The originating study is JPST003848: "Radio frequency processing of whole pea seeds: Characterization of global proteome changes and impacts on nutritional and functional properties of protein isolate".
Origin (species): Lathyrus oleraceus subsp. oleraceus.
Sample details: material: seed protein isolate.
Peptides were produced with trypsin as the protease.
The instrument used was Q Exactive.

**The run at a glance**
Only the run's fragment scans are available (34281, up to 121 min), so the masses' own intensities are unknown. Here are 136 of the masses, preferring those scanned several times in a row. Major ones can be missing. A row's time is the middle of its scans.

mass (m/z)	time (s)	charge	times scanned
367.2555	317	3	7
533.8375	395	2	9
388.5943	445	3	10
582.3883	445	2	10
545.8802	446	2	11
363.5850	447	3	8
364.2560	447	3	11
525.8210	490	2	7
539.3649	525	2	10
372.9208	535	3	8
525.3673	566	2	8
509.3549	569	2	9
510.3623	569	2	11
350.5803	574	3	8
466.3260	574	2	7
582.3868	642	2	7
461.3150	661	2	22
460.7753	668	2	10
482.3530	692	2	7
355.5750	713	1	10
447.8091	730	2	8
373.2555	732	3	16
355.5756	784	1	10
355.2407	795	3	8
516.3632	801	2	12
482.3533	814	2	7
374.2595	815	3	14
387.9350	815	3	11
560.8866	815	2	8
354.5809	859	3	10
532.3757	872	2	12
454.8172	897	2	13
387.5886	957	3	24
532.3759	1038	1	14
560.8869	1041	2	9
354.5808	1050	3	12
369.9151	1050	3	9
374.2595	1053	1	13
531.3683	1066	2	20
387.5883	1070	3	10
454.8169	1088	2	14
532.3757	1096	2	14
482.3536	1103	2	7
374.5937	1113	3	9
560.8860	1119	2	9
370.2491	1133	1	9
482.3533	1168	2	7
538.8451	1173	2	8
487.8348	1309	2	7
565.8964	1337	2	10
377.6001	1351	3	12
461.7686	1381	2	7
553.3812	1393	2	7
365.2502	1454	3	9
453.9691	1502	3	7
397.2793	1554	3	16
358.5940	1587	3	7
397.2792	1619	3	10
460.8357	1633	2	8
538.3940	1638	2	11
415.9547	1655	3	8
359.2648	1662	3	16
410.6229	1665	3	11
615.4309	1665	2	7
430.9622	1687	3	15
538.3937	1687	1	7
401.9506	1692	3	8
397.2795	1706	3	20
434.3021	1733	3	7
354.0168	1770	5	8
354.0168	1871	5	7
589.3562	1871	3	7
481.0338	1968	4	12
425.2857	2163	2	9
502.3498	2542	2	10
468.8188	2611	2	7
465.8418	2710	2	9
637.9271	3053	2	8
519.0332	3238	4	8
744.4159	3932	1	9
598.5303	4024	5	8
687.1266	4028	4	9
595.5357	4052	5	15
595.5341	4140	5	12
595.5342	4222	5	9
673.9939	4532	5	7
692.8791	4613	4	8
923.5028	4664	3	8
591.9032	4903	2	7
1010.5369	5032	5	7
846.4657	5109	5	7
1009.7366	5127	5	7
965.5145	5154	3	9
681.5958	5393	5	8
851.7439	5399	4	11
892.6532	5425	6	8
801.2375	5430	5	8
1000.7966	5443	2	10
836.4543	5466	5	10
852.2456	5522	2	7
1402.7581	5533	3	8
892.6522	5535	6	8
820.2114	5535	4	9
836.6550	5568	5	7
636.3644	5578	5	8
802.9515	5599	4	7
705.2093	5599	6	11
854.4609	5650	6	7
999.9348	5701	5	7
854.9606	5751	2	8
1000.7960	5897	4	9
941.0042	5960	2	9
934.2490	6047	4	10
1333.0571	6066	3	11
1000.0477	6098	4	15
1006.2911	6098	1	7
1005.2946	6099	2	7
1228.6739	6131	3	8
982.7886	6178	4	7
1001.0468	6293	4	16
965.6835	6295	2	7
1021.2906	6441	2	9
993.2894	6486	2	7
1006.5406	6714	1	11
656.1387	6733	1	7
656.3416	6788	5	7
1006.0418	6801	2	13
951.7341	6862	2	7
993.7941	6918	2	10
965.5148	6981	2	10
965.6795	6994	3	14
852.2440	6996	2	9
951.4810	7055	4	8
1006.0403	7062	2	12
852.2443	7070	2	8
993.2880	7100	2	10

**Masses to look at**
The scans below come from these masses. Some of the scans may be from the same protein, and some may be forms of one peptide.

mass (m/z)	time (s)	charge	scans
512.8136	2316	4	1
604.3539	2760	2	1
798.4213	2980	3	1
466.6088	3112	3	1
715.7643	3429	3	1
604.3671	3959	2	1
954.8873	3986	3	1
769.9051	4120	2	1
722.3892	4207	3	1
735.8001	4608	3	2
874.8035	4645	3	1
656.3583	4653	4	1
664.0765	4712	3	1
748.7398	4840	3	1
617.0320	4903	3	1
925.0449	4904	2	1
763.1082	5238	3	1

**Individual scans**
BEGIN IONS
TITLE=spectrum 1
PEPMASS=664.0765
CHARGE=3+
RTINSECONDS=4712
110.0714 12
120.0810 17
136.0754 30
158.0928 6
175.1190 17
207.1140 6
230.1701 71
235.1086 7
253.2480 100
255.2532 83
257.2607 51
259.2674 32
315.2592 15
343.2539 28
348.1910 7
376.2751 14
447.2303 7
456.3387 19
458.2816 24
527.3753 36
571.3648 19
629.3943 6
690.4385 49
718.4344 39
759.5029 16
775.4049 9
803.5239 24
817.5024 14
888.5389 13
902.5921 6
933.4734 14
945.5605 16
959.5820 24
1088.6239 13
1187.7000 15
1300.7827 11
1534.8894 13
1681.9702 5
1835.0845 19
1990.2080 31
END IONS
Call: (tmt)-LLAYLVEAEINK(tmt)R
Posterior probability: 99%
Peak identities: imm Y 136.0754 | y1-NH3 158.0928 | y1 175.1190 | cleaved tag 230.1701 | a1 315.2592 | b1 343.2539 | internal-LAY 348.1910 | b2 456.3387 | b3 527.3753 | y3-NH3 629.3943 | b4 690.4385 | y4 759.5029 | b5 803.5239 | y5 888.5389 | b6 902.5921 | y6 959.5820 | y7 1088.6239 | y8 1187.7000 | y9 1300.7827 | y11 1534.8894 | precursor 1990.2080

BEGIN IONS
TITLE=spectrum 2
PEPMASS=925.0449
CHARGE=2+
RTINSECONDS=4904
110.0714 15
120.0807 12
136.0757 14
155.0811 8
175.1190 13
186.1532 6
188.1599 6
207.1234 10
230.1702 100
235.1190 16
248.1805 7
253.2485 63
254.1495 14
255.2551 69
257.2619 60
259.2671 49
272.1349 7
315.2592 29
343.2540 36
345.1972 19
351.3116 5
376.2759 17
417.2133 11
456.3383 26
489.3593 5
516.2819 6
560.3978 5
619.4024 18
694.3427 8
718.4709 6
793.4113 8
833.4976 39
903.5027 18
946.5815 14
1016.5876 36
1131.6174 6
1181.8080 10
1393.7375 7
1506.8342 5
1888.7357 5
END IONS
Call: (tmt)-ILYVDLPGVYVVNR
Posterior probability: 99%
Peak identities: imm Y 136.0757 | y1 175.1190 | cleaved tag 230.1702 | internal-PGV 254.1495 | y2-NH3 272.1349 | a1 315.2592 | b1 343.2540 | internal-PGVY 417.2133 | b2 456.3383 | internal-PGVYV 516.2819 | b3 619.4024 | b4 718.4709 | b5 833.4976 | y8 903.5027 | b6 946.5815 | y9 1016.5876 | y10 1131.6174 | y12 1393.7375 | y13 1506.8342

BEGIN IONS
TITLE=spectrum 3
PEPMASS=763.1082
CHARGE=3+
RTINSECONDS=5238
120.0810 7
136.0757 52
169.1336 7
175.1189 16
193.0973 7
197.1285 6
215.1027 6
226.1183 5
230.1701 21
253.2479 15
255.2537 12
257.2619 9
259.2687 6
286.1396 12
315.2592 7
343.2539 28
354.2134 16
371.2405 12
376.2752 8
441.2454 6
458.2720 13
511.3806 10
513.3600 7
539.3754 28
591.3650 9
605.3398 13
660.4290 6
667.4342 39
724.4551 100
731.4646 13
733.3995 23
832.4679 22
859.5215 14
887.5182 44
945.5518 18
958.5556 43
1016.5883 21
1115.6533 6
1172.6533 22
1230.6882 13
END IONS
Call: (tmt)-LPVQGYAVDVALVQFSPVR
Posterior probability: 99%
Peak identities: imm F 120.0810 | imm Y 136.0757 | internal-PV-CO 169.1336 | y1 175.1189 | internal-PV 197.1285 | internal-VD 215.1027 | cleaved tag 230.1701 | internal-AVD 286.1396 | a1 315.2592 | b1 343.2539 | y3-NH3 354.2134 | y3 371.2405 | y4-NH3 441.2454 | y4 458.2720 | a3 511.3806 | b3 539.3754 | y5 605.3398 | b4 667.4342 | b5 724.4551 | y6 733.3995 | y7 832.4679 | a6 859.5215 | b6 887.5182 | y8 945.5518 | b7 958.5556 | y9 1016.5883 | y10 1115.6533 | b9 1172.6533 | y11 1230.6882

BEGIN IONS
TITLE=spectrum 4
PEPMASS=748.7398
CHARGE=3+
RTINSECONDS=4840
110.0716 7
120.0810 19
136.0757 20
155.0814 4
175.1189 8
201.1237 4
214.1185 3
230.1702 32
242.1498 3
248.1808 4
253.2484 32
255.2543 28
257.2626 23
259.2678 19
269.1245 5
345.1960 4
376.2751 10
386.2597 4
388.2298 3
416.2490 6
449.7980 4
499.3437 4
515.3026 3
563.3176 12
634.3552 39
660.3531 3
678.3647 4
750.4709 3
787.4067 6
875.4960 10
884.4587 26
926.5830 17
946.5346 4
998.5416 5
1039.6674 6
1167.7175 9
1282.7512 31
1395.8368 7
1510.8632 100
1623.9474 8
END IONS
Call: (tmt)-WFALQAVSDIPGNVENVR
Posterior probability: 99%
Peak identities: imm F 120.0810 | y1 175.1189 | cleaved tag 230.1702 | internal-PGN 269.1245 | y3 388.2298 | b1 416.2490 | b2 563.3176 | b3 634.3552 | y7 787.4067 | b5 875.4960 | y8 884.4587 | b6 946.5346

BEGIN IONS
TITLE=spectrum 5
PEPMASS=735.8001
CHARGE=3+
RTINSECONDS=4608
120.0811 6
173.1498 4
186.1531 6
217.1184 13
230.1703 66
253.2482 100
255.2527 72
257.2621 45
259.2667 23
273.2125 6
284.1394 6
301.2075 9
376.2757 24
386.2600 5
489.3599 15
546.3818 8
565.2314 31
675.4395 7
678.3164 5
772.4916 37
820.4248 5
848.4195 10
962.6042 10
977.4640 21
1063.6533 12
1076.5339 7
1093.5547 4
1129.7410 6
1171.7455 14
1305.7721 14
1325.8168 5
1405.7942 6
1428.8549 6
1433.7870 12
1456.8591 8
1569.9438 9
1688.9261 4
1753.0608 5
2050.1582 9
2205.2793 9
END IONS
Call: (tmt)-K(tmt)FVETIELQIGLK(tmt)
Posterior probability: 90%
Peak identities: imm F 120.0811 | cleaved tag 230.1703 | y1 376.2757 | y2 489.3599 | y3 546.3818 | b4 962.6042 | b5 1063.6533 | b7 1305.7721

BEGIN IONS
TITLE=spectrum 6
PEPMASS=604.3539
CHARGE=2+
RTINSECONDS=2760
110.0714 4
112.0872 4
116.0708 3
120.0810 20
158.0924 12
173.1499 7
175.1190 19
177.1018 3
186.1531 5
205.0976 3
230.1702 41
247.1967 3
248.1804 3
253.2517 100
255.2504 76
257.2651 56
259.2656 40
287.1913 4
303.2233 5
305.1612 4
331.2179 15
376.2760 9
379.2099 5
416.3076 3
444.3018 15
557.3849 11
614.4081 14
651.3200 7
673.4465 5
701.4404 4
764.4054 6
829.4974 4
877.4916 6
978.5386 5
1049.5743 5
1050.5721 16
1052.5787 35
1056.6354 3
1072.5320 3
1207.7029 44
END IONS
Call: (tmt)-TLLGSQGFR
Posterior probability: 99%
Peak identities: imm R-NH3 112.0872 | imm F 120.0810 | y1-NH3 158.0924 | y1 175.1190 | cleaved tag 230.1702 | a1 303.2233 | y2-NH3 305.1612 | b1 331.2179 | y3 379.2099 | a2 416.3076 | b2 444.3018 | b3 557.3849 | b4 614.4081 | y6 651.3200 | a5 673.4465 | b5 701.4404 | y7 764.4054 | b6 829.4974 | y8 877.4916 | precursor 1207.7029

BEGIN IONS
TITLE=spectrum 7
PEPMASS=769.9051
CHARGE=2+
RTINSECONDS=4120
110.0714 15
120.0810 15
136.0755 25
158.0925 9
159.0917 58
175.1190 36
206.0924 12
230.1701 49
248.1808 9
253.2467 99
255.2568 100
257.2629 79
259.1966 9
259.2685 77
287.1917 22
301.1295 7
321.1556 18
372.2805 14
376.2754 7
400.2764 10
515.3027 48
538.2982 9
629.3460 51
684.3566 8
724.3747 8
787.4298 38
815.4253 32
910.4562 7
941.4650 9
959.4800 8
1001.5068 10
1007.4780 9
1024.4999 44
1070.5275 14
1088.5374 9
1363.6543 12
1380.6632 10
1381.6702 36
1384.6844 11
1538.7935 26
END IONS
Call: (tmt)-GIDNWWSIYR
Posterior probability: 99%
Peak identities: imm Y 136.0755 | y1-NH3 158.0925 | imm W 159.0917 | y1 175.1190 | cleaved tag 230.1701 | a1 259.1966 | b1 287.1917 | internal-NW 301.1295 | y2-NH3 321.1556 | a2 372.2805 | b2 400.2764 | b3 515.3027 | y4 538.2982 | b4 629.3460 | y5 724.3747 | a5 787.4298 | b5 815.4253 | y6 910.4562 | b6 1001.5068 | y7-NH3 1007.4780 | y7 1024.4999 | b7-H2O 1070.5275 | b7 1088.5374 | precursor 1538.7935

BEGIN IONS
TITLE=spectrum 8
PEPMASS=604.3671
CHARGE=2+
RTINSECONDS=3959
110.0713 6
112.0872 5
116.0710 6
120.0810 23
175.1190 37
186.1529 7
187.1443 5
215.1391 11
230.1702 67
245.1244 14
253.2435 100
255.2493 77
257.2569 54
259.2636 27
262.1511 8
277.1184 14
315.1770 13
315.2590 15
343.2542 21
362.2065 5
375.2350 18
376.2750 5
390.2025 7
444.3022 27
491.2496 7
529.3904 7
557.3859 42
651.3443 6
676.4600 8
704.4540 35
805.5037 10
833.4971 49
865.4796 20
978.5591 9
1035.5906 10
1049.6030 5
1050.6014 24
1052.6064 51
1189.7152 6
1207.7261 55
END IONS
Call: (tmt)-LTLFEISR
Posterior probability: 99%
Peak identities: imm R-NH3 112.0872 | imm F 120.0810 | y1 175.1190 | cleaved tag 230.1702 | y2-NH3 245.1244 | y2 262.1511 | a1 315.2590 | b1 343.2542 | internal-TLF 362.2065 | y3 375.2350 | internal-LFE 390.2025 | b2 444.3022 | internal-TLFE 491.2496 | a3 529.3904 | b3 557.3859 | y5 651.3443 | a4 676.4600 | b4 704.4540 | a5 805.5037 | b5 833.4971 | y7 865.4796 | precursor 1207.7261

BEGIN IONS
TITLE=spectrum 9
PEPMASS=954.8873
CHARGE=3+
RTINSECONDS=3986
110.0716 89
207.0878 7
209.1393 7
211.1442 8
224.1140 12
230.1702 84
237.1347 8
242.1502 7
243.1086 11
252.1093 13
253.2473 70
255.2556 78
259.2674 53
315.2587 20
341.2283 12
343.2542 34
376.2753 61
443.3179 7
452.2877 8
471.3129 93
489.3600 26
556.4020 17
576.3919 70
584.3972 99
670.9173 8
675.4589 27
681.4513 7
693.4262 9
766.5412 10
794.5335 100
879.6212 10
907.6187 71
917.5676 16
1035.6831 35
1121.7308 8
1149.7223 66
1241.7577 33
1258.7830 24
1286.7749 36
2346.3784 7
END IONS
Call: (tmt)-IQLPLLQNHVTETTQNQVSIK(tmt)
Posterior probability: 99%
Peak identities: imm H 110.0716 | internal-HV-CO 209.1393 | internal-LP 211.1442 | internal-NH-CO 224.1140 | cleaved tag 230.1702 | internal-HV 237.1347 | internal-QL 242.1502 | internal-QN 243.1086 | internal-NH 252.1093 | a1 315.2587 | b1 343.2542 | y1 376.2753 | a2 443.3179 | internal-QLPL 452.2877 | b2 471.3129 | y2 489.3600 | a3 556.4020 | y3 576.3919 | b3 584.3972 | y4 675.4589 | b4 681.4513 | b10++ 693.4262 | a5 766.5412 | b5 794.5335 | a6 879.6212 | b6 907.6187 | y6 917.5676 | b7 1035.6831 | a8 1121.7308 | b8 1149.7223 | a9 1258.7830 | b9 1286.7749

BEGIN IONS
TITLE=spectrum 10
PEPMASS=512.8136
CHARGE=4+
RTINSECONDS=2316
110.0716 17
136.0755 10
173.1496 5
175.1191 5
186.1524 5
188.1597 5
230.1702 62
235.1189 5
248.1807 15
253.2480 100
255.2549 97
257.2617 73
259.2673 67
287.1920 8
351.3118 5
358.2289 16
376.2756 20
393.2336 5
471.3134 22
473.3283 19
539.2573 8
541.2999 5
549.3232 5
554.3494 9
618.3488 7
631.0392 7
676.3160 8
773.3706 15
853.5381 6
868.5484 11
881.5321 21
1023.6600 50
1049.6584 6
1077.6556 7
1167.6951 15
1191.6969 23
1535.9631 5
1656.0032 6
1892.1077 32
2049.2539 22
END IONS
Call: (tmt)-YMK(tmt)PVNVERPK(tmt)
Posterior probability: 99%
Peak identities: imm Y 136.0755 | cleaved tag 230.1702 | y1 376.2756 | b1 393.2336 | y2 473.3283 | a3 853.5381 | b3 881.5321 | a5 1049.6584 | b5 1077.6556 | y8 1167.6951 | b6 1191.6969 | y10 1656.0032

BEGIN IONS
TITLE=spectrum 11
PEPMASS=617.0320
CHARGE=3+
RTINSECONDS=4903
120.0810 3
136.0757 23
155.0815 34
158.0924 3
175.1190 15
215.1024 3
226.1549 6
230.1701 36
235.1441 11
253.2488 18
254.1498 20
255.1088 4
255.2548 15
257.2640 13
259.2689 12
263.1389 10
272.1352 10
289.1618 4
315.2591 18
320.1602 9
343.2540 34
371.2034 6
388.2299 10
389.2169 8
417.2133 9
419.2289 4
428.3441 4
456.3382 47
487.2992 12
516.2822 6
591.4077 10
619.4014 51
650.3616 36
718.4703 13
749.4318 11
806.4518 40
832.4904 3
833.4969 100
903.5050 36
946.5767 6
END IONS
Same neutral mass as scan 2, at another charge and at about the same time. Recurring here: that scan's b1, b2, b3, b4, b5, b6, y1 and y8.
Call: (tmt)-ILYVDLPGVYVVNR
Posterior probability: 99%
Peak identities: imm Y 136.0757 | internal-PG 155.0815 | y1-NH3 158.0924 | y1 175.1190 | internal-VD 215.1024 | cleaved tag 230.1701 | internal-YV-CO 235.1441 | internal-PGV 254.1498 | internal-YV 263.1389 | y2-NH3 272.1352 | y2 289.1618 | a1 315.2591 | internal-GVY 320.1602 | b1 343.2540 | y3-NH3 371.2034 | y3 388.2299 | internal-PGVY 417.2133 | internal-GVYV 419.2289 | a2 428.3441 | b2 456.3382 | y4 487.2992 | internal-PGVYV 516.2822 | a3 591.4077 | b3 619.4014 | y5 650.3616 | b4 718.4703 | y6 749.4318 | y7 806.4518 | b5 833.4969 | y8 903.5050 | b6 946.5767

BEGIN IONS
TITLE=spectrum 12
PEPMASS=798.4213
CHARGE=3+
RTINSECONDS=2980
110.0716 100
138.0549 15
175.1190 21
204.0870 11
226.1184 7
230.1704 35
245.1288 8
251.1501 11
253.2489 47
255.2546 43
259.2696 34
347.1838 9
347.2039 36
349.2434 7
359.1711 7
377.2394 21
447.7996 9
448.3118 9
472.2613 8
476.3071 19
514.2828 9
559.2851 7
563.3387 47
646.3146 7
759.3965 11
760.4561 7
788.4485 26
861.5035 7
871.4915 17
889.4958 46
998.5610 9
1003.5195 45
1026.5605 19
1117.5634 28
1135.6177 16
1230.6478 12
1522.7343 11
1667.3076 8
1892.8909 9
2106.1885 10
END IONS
Call: (tmt)-FVSPQTHHLNPFISPDATR
Posterior probability: 99%
Peak identities: imm H 110.0716 | y1 175.1190 | internal-PQ 226.1184 | cleaved tag 230.1704 | internal-PF 245.1288 | internal-HL 251.1501 | y3 347.2039 | a1 349.2434 | internal-NPF 359.1711 | b1 377.2394 | a2 448.3118 | b2 476.3071 | y5 559.2851 | b3 563.3387 | y6 646.3146 | y7 759.3965 | a5 760.4561 | b5 788.4485 | a6 861.5035 | b6-H2O 871.4915 | b6 889.4958 | a7 998.5610 | y9 1003.5195 | b7 1026.5605 | y10 1117.5634 | y11 1230.6478

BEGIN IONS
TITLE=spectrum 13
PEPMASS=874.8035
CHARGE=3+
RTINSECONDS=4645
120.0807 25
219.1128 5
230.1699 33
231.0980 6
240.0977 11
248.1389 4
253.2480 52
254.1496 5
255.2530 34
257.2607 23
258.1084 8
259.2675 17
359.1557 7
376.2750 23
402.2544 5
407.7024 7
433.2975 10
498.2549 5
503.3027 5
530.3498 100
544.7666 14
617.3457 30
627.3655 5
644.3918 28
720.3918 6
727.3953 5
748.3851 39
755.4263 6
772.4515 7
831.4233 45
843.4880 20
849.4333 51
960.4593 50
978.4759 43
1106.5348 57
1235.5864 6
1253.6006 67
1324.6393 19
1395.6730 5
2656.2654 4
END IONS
Call: (tmt)-TATNMTEQFAALASIAQNPGK(tmt)
Posterior probability: 99%
Peak identities: imm F 120.0807 | internal-FA 219.1128 | cleaved tag 230.1699 | internal-TE 231.0980 | internal-EQ-H2O 240.0977 | internal-EQ 258.1084 | internal-TEQ 359.1557 | y1 376.2750 | b2 402.2544 | y2 433.2975 | b3 503.3027 | y3 530.3498 | b4 617.3457 | y4-NH3 627.3655 | y4 644.3918 | a5 720.3918 | b5 748.3851 | y5-NH3 755.4263 | y5 772.4515 | b6-H2O 831.4233 | y6 843.4880 | b6 849.4333 | b7-H2O 960.4593 | b7 978.4759 | b8 1106.5348 | b9-H2O 1235.5864 | b9 1253.6006 | b10 1324.6393 | b11 1395.6730

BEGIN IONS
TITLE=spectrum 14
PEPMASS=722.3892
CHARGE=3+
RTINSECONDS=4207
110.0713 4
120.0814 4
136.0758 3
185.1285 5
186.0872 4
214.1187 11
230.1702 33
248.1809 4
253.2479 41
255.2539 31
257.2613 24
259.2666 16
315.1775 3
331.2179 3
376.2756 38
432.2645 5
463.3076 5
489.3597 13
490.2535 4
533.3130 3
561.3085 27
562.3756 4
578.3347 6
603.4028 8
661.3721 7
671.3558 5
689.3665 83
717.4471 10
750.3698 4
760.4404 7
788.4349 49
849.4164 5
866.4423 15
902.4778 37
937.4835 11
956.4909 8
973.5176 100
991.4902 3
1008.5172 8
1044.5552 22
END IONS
Call: [+229.1629]-TTEQVNAALAAC[+45.9877]NNLK[+229.1629]
Posterior probability: 90%
Peak identities: internal-AL 185.1285 | internal-NA 186.0872 | internal-VN 214.1187 | cleaved tag 230.1702 | b1 331.2179 | y1 376.2756 | b2 432.2645 | y2 489.3597 | a3 533.3130 | b3 561.3085 | y3 603.4028 | a4 661.3721 | b4-H2O 671.3558 | b4 689.3665 | y4 717.4471 | a5 760.4404 | b5 788.4349 | y5-NH3 849.4164 | y5 866.4423 | b6 902.4778 | y6 937.4835 | b7-NH3 956.4909 | b7 973.5176 | y7-NH3 991.4902 | y7 1008.5172 | b8 1044.5552

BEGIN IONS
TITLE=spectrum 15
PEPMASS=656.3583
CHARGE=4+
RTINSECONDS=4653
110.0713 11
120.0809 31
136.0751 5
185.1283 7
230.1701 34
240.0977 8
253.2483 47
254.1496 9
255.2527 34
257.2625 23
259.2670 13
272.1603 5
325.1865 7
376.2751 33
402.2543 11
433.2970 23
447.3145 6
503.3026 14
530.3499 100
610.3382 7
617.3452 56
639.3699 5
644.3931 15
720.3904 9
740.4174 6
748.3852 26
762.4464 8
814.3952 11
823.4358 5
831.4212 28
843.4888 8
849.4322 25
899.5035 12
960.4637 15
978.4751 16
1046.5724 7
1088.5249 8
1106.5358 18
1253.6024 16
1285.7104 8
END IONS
Same neutral mass as scan 13, in a different charge state and at about the same time. The peaks in common include that scan's b7, b8, b9, y1, y2, y3, y4 and y6.
Call: (tmt)-TATNMTEQFAALASIAQNPGK(tmt)
Posterior probability: 99%
Peak identities: imm F 120.0809 | internal-AL 185.1283 | cleaved tag 230.1701 | internal-LAS-H2O 254.1496 | internal-LAS 272.1603 | y1 376.2751 | b2 402.2543 | y2 433.2970 | b3 503.3026 | y3 530.3499 | b4 617.3452 | y4 644.3931 | a5 720.3904 | b5 748.3852 | b6-H2O 831.4212 | y6 843.4888 | b6 849.4322 | b7-H2O 960.4637 | b7 978.4751 | b8-H2O 1088.5249 | b8 1106.5358 | b9 1253.6024

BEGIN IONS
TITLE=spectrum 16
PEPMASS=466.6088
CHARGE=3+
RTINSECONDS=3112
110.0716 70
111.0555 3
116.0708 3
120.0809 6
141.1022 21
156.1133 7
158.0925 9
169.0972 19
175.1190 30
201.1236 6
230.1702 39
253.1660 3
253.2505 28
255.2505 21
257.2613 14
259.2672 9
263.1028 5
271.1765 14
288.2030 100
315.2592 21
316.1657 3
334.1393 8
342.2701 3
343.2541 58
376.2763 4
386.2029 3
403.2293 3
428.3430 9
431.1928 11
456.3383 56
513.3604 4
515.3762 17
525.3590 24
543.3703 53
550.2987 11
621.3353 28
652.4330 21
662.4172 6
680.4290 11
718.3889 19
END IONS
Call: (tmt)-LLSHPAFDLR
Posterior probability: 99%
Peak identities: imm H 110.0716 | imm F 120.0809 | internal-PA-CO 141.1022 | y1-NH3 158.0925 | internal-PA 169.0972 | y1 175.1190 | internal-LS 201.1236 | cleaved tag 230.1702 | internal-FD 263.1028 | y2-NH3 271.1765 | y2 288.2030 | a1 315.2592 | internal-PAF 316.1657 | internal-AFD 334.1393 | b1 343.2541 | y3-NH3 386.2029 | y3 403.2293 | a2 428.3430 | internal-PAFD 431.1928 | b2 456.3383 | a3 515.3762 | b3-H2O 525.3590 | b3 543.3703 | y4 550.2987 | y5 621.3353 | a4 652.4330 | b4-H2O 662.4172 | b4 680.4290 | y6 718.3889

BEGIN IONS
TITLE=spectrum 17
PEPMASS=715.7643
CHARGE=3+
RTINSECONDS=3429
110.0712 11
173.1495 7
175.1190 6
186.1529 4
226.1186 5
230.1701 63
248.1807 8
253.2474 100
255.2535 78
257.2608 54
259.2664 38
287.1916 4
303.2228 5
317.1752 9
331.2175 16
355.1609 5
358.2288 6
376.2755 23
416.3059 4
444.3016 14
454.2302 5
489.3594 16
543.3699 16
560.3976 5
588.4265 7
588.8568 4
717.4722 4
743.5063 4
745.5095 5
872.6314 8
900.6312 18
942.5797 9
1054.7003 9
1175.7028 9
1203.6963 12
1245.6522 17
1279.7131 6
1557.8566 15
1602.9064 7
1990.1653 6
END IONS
Call: [+229.1629]-TIVK[+229.1629]PGC[+45.9877]PQEVLK[+229.1629]
Posterior probability: 90%
Peak identities: cleaved tag 230.1701 | a1 303.2228 | b1 331.2175 | internal-PQE 355.1609 | y1 376.2755 | a2 416.3059 | b2 444.3016 | internal-PQEV 454.2302 | y2 489.3594 | b3 543.3699 | y3 588.4265 | y4 717.4722 | a4 872.6314 | b4 900.6312 | y6 942.5797 | b6 1054.7003 | a7 1175.7028 | b7 1203.6963 | y9 1245.6522 | b10 1557.8566 | y10 1602.9064

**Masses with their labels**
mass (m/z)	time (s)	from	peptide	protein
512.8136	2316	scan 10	(tmt)-YMK(tmt)PVNVERPK(tmt)	DPP6 N-terminal domain-like protein (A0A9D4WS58)
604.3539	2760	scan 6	(tmt)-TLLGSQGFR	Puromycin-sensitive aminopeptidase (A0A9D4ZV57)
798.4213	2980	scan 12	(tmt)-FVSPQTHHLNPFISPDATR	DPP6 N-terminal domain-like protein (A0A9D4WS58)
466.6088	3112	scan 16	(tmt)-LLSHPAFDLR	Puromycin-sensitive aminopeptidase (A0A9D4ZV57)
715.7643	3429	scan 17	[+229.1629]-TIVK[+229.1629]PGC[+45.9877]PQEVLK[+229.1629]	PFP-ALPHA
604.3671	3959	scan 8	(tmt)-LTLFEISR	PFP-ALPHA
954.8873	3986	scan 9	(tmt)-IQLPLLQNHVTETTQNQVSIK(tmt)	DPP6 N-terminal domain-like protein (A0A9D4WS58)
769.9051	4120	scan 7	(tmt)-GIDNWWSIYR	DPP6 N-terminal domain-like protein (A0A9D4WS58)
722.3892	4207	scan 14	[+229.1629]-TTEQVNAALAAC[+45.9877]NNLK[+229.1629]	PFP-ALPHA
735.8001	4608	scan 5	(tmt)-K(tmt)FVETIELQIGLK(tmt)	Ribosomal protein (A0A9D5AKQ6)
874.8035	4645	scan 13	(tmt)-TATNMTEQFAALASIAQNPGK(tmt)	Puromycin-sensitive aminopeptidase (A0A9D4ZV57)
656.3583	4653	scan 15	(tmt)-TATNMTEQFAALASIAQNPGK(tmt)	Puromycin-sensitive aminopeptidase (A0A9D4ZV57)
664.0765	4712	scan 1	(tmt)-LLAYLVEAEINK(tmt)R	PFP-ALPHA
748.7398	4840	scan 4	(tmt)-WFALQAVSDIPGNVENVR	Puromycin-sensitive aminopeptidase (A0A9D4ZV57)
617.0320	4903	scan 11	(tmt)-ILYVDLPGVYVVNR	DPP6 N-terminal domain-like protein (A0A9D4WS58)
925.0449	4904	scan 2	(tmt)-ILYVDLPGVYVVNR	DPP6 N-terminal domain-like protein (A0A9D4WS58)
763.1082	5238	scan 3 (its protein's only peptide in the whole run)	(tmt)-LPVQGYAVDVALVQFSPVR	RNA ligase/cyclic nucleotide phosphodiesterase (A0A9D5GV74) (rests on one peptide)

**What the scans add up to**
- Scans 1, 8, 14 and 17: 4 peptides of Pyrophosphate--fructose 6-phosphate 1-phosphotransferase subunit alpha (PFP-ALPHA, A0A9D4WAF6). These scans cover residues 165-180, 296-303, 398-410 and 578-590 of its 616 residues.
- Scans 2, 7, 9, 10, 11 and 12: 5 peptides of DPP6 N-terminal domain-like protein (KIW84_052592, A0A9D4WS58). These scans cover residues 139-159, 278-287, 353-371, 419-432 and 659-669 of its 697 residues.
- Scans 4, 6, 13, 15 and 16: 4 peptides of Puromycin-sensitive aminopeptidase (KIW84_070865, A0A9D4ZV57). These scans cover residues 490-498, 817-837, 860-877 and 879-888 of its 981 residues.